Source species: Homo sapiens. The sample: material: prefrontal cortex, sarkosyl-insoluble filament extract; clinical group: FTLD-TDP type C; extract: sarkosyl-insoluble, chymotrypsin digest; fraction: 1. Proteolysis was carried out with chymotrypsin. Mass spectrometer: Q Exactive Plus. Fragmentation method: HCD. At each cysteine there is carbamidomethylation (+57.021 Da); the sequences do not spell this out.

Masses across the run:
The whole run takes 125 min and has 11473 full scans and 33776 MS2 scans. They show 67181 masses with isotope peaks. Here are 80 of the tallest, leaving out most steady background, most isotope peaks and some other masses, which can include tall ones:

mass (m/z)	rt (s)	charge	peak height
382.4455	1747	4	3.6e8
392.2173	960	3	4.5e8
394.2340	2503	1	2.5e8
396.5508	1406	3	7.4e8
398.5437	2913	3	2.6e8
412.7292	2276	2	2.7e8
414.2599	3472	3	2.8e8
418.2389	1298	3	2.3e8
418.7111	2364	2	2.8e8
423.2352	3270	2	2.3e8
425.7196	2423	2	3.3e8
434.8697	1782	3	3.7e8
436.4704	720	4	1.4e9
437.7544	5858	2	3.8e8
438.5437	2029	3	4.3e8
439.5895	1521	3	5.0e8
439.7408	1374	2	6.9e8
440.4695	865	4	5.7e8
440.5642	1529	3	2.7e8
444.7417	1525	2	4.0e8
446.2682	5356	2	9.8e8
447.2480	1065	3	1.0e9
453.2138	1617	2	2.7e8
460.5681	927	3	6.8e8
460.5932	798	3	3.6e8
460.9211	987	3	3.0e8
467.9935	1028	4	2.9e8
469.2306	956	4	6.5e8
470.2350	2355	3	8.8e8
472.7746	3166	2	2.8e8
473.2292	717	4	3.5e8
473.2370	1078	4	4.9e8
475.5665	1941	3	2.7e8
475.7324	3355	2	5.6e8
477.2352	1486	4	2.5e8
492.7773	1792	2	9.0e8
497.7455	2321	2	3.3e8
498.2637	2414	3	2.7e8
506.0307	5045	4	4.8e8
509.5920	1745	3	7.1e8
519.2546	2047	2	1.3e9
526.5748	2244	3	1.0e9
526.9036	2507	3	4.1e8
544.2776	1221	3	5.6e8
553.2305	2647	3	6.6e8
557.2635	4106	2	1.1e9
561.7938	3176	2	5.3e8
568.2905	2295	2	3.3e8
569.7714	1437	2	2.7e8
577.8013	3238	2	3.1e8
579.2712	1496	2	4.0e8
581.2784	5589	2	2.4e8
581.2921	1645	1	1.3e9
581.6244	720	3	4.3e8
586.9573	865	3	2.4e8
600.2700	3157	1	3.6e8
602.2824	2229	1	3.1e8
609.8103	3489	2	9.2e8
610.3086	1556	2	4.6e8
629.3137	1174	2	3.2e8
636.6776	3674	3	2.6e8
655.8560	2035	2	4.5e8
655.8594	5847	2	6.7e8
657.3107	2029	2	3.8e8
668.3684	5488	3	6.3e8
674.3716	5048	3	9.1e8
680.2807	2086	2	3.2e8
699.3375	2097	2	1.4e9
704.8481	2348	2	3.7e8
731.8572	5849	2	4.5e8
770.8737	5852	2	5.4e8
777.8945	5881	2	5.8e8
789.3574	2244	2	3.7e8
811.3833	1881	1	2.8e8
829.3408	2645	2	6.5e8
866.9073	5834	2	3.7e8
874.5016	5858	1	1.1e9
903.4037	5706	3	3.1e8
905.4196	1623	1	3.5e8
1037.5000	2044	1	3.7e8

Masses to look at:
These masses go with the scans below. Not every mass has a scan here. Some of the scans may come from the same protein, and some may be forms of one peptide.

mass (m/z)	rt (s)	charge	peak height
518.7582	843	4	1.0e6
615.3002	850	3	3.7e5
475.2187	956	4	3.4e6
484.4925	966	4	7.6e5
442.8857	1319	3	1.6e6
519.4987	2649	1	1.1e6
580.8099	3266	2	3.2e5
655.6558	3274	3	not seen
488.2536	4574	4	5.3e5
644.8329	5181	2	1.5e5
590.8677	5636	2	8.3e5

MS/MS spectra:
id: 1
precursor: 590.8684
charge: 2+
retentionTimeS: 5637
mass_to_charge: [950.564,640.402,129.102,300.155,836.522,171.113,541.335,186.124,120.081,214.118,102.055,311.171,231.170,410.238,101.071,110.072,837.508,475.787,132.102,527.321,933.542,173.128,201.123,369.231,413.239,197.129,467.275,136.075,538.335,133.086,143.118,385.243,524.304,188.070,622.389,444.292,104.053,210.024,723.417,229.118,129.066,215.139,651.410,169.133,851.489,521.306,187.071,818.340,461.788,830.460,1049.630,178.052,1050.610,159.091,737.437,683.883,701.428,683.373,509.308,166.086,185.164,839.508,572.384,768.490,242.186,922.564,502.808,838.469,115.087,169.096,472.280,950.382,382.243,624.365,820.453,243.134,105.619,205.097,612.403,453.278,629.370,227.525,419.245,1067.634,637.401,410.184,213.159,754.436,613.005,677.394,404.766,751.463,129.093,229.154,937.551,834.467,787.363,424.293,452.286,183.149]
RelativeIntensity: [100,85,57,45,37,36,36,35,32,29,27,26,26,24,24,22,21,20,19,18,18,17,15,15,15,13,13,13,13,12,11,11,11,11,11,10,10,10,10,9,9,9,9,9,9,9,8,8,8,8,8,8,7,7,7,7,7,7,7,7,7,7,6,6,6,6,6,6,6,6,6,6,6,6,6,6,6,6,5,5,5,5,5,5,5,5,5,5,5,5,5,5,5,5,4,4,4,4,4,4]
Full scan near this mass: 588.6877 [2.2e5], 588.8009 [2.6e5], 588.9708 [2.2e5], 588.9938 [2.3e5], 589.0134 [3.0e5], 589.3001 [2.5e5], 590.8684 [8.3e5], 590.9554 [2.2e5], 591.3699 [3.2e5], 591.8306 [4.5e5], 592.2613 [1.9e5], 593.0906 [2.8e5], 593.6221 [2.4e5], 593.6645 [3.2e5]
Putative IDs:
- LGEIKVPVNVL: 0.99
Assigned peaks: 102.055 (immonium E), 132.102 (y1), 143.118 (a2), 171.113 (b2), 213.159 (y2-H2O), 231.170 (y2), 300.155 (b3), 311.171 (int PVN), 369.231 (b7++), 385.243 (a4), 410.238 (int VPVN), 413.239 (b4), 424.293 (int KVPV), 467.275 (b9-NH3++), 475.787 (b9++), 524.304 (b5-NH3), 541.335 (b5), 612.403 (a6), 622.389 (b6-H2O), 640.402 (b6), 751.463 (y7-NH3), 768.490 (y7), 836.522 (b8), 922.564 (a9), 933.542 (b9-NH3), 950.564 (b9), 1049.630 (b10), 1050.610 (y10-NH3)

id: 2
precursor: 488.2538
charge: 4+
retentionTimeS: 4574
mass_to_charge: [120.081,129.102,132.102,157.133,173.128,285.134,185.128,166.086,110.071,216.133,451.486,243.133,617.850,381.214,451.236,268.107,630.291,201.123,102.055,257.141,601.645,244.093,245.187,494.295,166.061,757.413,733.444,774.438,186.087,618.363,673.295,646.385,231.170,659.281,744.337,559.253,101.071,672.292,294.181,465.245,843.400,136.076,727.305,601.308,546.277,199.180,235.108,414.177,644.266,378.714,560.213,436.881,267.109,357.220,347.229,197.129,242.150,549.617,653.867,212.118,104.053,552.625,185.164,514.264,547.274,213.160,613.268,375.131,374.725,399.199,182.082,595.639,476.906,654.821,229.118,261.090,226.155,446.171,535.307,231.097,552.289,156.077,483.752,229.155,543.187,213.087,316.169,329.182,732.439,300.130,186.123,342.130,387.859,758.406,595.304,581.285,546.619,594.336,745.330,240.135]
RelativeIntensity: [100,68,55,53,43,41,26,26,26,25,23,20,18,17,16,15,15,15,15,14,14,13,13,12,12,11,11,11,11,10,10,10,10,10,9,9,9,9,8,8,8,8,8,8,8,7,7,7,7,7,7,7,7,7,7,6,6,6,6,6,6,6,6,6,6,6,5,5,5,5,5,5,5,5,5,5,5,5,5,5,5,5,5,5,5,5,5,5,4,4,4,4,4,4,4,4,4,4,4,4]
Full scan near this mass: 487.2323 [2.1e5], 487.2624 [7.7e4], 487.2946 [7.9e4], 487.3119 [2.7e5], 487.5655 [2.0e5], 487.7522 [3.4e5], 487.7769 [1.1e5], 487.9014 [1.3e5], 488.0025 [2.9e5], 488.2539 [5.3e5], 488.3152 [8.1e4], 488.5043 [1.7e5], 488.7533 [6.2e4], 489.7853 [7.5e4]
Putative IDs:
- FHETEAPRPKDFLSKF as its M+1 isotope: 0.99
Assigned peaks: 102.055 (immonium E), 110.071 (immonium H), 120.081 (immonium F), 166.086 (y1), 257.141 (a2), 285.134 (b2), 294.181 (y2), 381.214 (y3), 414.177 (b3), 436.881 (b11+++), 451.236 (y15++++), 451.486 (y15++++ M+1), 494.295 (y4), 594.336 (int PRPKD), 595.304 (b15+++), 595.639 (b15+++ M+1), 601.308 (y15+++), 601.645 (y15+++ M+1), 617.850 (y10++), 644.266 (b5), 654.821 (b11++)

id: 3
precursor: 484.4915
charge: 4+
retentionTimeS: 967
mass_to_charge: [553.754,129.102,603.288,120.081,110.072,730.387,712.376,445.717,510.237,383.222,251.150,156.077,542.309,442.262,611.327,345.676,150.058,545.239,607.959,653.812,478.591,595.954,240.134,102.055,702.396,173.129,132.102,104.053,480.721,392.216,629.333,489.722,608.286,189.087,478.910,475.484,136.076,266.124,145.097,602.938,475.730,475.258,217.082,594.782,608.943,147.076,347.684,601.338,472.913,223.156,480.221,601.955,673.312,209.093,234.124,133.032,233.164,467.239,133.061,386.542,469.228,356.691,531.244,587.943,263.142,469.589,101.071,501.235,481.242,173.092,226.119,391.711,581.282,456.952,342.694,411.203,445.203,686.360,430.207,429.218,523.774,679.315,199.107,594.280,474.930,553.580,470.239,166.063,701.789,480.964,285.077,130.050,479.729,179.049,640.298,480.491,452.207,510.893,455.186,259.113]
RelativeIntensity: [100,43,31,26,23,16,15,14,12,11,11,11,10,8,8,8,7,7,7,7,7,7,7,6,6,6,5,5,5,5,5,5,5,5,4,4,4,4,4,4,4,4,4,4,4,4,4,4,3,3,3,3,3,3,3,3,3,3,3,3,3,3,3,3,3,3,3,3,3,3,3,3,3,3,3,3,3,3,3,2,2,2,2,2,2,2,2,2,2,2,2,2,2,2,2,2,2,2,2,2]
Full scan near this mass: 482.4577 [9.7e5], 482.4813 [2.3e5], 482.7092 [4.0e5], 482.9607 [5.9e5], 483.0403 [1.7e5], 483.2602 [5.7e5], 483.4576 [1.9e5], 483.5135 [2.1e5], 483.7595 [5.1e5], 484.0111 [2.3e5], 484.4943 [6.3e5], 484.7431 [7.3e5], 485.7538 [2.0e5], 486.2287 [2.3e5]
Putative IDs:
- LARGSGSTVSEAECRRAQ: 0.99
Assigned peaks: 101.071 (immonium Q), 102.055 (immonium E), 130.050 (y1-NH3), 147.076 (y1), 189.087 (int ST), 217.082 (int SE), 263.142 (b6-NH3++), 345.676 (y5++), 356.691 (b8-H2O++), 445.717 (y7++), 501.235 (y8-H2O++), 510.237 (y8++), 542.309 (b6), 545.239 (y9-NH3++), 553.754 (y9++), 594.280 (y10-H2O++), 601.338 (a7), 603.288 (y10++), 607.959 (y17+++), 611.327 (b7-H2O), 629.333 (b7), 653.812 (y11++), 712.376 (b8-H2O), 730.387 (b8)

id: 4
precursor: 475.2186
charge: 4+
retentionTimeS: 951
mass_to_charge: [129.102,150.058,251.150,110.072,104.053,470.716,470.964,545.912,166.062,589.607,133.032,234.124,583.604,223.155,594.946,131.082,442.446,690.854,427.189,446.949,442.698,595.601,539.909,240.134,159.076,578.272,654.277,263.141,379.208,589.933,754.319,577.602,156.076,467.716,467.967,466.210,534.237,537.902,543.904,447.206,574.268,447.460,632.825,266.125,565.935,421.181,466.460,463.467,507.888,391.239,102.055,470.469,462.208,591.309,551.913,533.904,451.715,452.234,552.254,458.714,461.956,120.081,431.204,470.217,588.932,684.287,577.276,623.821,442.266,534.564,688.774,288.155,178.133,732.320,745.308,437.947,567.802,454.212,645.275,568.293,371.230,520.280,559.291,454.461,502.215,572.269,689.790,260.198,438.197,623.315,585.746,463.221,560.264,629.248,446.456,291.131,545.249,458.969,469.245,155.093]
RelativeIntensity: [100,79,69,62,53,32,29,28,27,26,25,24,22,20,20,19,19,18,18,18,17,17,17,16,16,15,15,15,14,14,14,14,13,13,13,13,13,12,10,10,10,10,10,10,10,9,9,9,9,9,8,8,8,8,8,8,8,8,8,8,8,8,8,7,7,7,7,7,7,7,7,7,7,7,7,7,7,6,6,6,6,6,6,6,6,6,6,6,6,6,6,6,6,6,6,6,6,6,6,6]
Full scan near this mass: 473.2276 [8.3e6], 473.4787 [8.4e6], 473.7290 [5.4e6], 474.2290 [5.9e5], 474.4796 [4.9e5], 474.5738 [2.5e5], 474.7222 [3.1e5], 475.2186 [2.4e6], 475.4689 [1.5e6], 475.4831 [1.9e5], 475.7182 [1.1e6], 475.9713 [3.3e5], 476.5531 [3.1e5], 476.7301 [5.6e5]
Putative IDs: no reliable match

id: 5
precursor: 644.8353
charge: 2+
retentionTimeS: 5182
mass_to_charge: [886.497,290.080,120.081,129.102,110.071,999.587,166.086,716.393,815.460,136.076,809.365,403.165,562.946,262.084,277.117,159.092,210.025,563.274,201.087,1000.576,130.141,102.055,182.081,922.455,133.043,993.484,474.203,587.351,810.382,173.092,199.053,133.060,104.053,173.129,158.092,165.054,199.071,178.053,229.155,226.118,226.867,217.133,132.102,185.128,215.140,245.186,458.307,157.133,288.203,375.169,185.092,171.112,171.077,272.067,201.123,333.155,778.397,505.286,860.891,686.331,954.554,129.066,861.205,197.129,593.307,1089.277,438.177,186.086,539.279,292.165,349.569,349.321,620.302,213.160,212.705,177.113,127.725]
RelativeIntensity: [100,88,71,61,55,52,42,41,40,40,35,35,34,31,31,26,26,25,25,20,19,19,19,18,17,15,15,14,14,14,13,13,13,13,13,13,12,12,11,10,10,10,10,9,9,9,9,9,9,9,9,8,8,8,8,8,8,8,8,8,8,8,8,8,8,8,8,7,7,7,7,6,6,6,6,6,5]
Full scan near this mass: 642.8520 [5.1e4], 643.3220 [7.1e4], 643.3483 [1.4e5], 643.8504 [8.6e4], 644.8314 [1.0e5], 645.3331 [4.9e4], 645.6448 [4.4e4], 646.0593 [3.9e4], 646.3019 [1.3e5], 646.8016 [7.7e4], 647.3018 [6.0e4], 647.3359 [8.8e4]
Putative IDs:
- CEIAVEEAVRL: 0.90
Assigned peaks: 102.055 (immonium E), 132.102 (y1), 133.043 (a1), 262.084 (a2), 272.067 (b2-H2O), 288.203 (y2), 290.080 (b2), 375.169 (a3), 403.165 (b3), 458.307 (y4), 474.203 (b4), 587.351 (y5), 716.393 (y6), 815.460 (y7), 886.497 (y8), 999.587 (y9)

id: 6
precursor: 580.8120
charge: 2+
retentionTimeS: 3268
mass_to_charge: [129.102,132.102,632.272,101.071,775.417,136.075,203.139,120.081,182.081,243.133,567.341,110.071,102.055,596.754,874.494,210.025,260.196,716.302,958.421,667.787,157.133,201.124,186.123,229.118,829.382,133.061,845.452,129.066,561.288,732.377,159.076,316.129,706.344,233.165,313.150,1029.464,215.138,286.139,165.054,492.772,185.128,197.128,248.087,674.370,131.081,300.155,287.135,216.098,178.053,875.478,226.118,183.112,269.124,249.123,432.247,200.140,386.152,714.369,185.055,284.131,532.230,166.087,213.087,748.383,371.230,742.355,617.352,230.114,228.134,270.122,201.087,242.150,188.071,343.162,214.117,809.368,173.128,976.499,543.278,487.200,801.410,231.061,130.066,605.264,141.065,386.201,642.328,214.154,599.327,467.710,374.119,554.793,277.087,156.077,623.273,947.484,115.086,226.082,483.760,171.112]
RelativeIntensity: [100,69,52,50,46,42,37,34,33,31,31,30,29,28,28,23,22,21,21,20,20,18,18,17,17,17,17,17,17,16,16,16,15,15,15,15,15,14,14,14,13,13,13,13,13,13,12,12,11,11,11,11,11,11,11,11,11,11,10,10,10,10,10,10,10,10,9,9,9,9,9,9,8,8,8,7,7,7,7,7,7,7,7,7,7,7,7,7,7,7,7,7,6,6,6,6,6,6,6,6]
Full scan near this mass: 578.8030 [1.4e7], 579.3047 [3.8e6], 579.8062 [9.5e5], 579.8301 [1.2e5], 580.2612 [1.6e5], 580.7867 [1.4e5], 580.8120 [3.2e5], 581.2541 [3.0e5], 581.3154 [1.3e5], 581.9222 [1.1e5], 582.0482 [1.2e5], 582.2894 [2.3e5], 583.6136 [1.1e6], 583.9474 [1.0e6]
Putative IDs:
- ASQVTLEGDKL: 0.99
Assigned peaks: 101.071 (immonium Q), 102.055 (immonium E), 131.081 (a2), 132.102 (y1), 141.065 (b2-H2O), 159.076 (b2), 260.196 (y2), 269.124 (b3-H2O), 287.135 (b3), 386.201 (b4), 432.247 (y4), 492.772 (y9-H2O++), 543.278 (y5-H2O), 561.288 (y5), 674.370 (y6), 775.417 (y7), 874.494 (y8)

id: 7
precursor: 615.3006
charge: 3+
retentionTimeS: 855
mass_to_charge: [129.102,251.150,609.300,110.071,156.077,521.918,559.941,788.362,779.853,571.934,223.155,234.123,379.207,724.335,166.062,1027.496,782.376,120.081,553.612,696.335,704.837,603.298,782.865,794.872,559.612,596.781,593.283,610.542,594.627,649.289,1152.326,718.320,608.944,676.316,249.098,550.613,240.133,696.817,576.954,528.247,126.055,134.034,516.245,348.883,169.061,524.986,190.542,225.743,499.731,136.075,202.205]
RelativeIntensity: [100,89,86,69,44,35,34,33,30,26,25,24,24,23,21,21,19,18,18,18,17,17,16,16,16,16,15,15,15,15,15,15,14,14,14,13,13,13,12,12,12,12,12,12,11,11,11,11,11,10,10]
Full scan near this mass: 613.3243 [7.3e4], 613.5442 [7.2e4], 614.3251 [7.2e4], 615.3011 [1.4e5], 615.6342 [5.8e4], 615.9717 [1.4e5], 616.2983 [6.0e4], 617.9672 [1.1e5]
Putative IDs: not identified

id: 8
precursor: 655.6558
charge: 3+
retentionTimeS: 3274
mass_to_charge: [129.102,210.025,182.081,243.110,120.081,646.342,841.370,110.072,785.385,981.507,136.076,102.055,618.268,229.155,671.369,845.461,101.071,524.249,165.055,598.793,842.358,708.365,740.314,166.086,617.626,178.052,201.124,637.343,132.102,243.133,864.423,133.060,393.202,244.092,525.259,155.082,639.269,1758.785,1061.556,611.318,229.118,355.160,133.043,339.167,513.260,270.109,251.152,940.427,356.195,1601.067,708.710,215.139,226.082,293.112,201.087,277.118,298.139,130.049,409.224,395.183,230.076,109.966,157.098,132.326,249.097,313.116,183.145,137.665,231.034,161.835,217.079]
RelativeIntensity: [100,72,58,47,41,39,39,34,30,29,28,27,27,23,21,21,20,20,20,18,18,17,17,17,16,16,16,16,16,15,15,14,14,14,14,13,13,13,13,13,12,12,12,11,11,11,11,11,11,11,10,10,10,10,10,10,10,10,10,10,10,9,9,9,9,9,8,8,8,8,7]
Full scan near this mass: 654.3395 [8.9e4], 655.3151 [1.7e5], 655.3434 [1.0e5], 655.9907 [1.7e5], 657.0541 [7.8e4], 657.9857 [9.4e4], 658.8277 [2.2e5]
Putative IDs:
- KSDVLQPGAEVTTDDRAY: 0.99
Assigned peaks: 101.071 (immonium Q), 102.055 (immonium E), 136.076 (immonium Y), 166.086 (b3++), 182.081 (y1), 409.224 (y3), 513.260 (b10++), 524.249 (y4), 639.269 (y5), 671.369 (b6), 740.314 (y6), 841.370 (y7), 940.427 (y8)

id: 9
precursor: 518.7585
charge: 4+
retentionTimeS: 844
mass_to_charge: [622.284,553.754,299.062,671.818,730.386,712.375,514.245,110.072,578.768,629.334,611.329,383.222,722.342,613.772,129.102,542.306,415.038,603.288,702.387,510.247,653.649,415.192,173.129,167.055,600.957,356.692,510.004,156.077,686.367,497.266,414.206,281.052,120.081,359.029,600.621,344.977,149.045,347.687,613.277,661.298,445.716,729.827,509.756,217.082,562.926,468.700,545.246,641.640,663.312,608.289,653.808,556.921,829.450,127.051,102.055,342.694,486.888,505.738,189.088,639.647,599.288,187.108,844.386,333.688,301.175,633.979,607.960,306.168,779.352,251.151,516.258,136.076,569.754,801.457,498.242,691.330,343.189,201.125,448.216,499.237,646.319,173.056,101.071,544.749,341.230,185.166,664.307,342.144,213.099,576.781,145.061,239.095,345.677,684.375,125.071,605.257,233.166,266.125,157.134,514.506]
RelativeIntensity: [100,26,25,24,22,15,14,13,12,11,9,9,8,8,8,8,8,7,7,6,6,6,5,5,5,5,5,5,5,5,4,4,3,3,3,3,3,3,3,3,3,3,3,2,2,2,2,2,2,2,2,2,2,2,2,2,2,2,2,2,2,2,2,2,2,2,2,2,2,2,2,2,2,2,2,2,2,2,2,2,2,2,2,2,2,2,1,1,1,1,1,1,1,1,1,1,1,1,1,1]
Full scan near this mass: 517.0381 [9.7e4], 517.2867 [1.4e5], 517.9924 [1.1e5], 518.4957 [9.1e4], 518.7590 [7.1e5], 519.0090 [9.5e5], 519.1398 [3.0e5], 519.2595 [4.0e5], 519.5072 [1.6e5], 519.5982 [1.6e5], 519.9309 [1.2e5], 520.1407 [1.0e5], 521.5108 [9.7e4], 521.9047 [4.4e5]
Relative to scan 3, this peptide measures about 137.07 Da heavier. Shared peaks include that scan's b6, b7 and b8. Shifted by that mass, divided by the ion's charge: that scan's y5++ to 414.206 (y6++ here), y7++ to 514.245 (y8++ here), y8++ to 578.768 (y9++ here), y9++ to 622.284 (y10++ here), y10++ to 671.818 (y11++ here).
Putative IDs:
- LARGSGSTVSEAECRRAQH: 0.99
Assigned peaks: 101.071 (immonium Q), 102.055 (immonium E), 110.072 (immonium H), 127.051 (int GS-H2O), 145.061 (int GS), 156.077 (y1), 157.134 (a2), 173.129 (int TV-CO), 187.108 (int VS), 189.088 (int ST), 201.125 (int TV), 217.082 (int SE), 266.125 (y2-H2O), 306.168 (b7-H2O++), 341.230 (b3), 356.692 (b8-H2O++), 414.206 (y6++), 415.192 (y10+++), 448.216 (y11+++), 505.738 (y8-NH3++), 514.245 (y8++), 514.506 (prec-NH3++++), 542.306 (b6), 578.768 (y9++), 611.329 (b7-H2O), 613.277 (y10-H2O++), 613.772 (y10-NH3++), 622.284 (y10++), 629.334 (b7), 639.647 (b18+++), 653.649 (y18+++), 663.312 (y11-NH3++), 671.818 (y11++), 702.387 (a8), 712.375 (b8-H2O), 722.342 (y12++), 730.386 (b8), 801.457 (a9), 829.450 (b9)

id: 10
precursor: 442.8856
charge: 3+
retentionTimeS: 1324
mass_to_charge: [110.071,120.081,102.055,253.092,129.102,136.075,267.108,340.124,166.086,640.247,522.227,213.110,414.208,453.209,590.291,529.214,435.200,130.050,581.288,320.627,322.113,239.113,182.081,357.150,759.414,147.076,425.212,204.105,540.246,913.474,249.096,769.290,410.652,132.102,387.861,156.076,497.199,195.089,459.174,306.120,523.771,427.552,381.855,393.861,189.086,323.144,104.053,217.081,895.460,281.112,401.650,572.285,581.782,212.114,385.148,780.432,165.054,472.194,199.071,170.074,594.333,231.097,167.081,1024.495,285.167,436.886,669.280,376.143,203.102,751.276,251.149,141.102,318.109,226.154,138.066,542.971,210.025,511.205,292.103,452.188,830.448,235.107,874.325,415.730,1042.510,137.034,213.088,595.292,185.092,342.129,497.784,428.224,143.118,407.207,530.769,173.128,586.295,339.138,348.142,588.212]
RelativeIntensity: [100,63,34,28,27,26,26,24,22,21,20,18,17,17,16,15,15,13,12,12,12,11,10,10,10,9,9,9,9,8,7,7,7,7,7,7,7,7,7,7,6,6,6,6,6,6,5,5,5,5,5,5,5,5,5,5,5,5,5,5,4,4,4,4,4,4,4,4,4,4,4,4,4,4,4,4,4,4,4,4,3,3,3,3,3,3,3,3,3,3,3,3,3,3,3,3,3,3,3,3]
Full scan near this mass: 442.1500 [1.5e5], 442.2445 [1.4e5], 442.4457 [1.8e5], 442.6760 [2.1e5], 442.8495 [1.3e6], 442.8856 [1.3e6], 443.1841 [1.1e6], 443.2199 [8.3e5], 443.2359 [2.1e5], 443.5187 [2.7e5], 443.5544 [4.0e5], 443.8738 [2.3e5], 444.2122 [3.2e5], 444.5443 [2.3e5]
Putative IDs:
- HETEAPRPKDF: 0.99
Assigned peaks: 102.055 (immonium E), 110.071 (immonium H), 120.081 (immonium F), 166.086 (y1), 239.113 (a2), 249.096 (b2-H2O), 267.108 (b2), 281.112 (y2), 415.730 (y7++), 436.886 (prec-H2O+++), 497.199 (b4), 523.771 (b9++), 530.769 (y9++), 572.285 (b10-H2O++), 581.288 (b10++), 586.295 (y10-H2O++), 594.333 (int PRPKD), 595.292 (y10++), 759.414 (y6), 830.448 (y7)

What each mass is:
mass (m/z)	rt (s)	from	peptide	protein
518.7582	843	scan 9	LARGSGSTVSEAECRRAQH	PHF24
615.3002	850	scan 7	unassigned	-
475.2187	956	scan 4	unassigned	-
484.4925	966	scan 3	LARGSGSTVSEAECRRAQ	PHF24
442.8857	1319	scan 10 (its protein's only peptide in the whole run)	HETEAPRPKDF	NDUFA6 (rests on one peptide)
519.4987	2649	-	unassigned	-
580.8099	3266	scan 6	ASQVTLEGDKL	ETFB
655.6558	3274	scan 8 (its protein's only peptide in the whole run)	KSDVLQPGAEVTTDDRAY	SEC24C (rests on one peptide)
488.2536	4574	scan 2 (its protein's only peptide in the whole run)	FHETEAPRPKDFLSKF as its M+1 isotope	NDUFA6 (rests on one peptide)
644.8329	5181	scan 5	CEIAVEEAVRL	ETFB
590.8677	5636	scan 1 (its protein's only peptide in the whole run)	LGEIKVPVNVL	RASA2 (rests on one peptide)

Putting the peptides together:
- Scans 2 and 10: 2 peptides of NADH dehydrogenase [ubiquinone] 1 alpha subcomplex subunit 6 (NDUFA6, P56556). These scans cover residues 107-122 of its 128 residues.
- Scans 3 and 9: 2 peptides of PHD finger protein 24 (PHF24, Q9UPV7). These scans cover residues 303-321 of its 400 residues.
- Scans 5 and 6: 2 peptides of Electron transfer flavoprotein subunit beta (ETFB, P38117). These scans cover residues 42-52 and 150-160 of its 255 residues.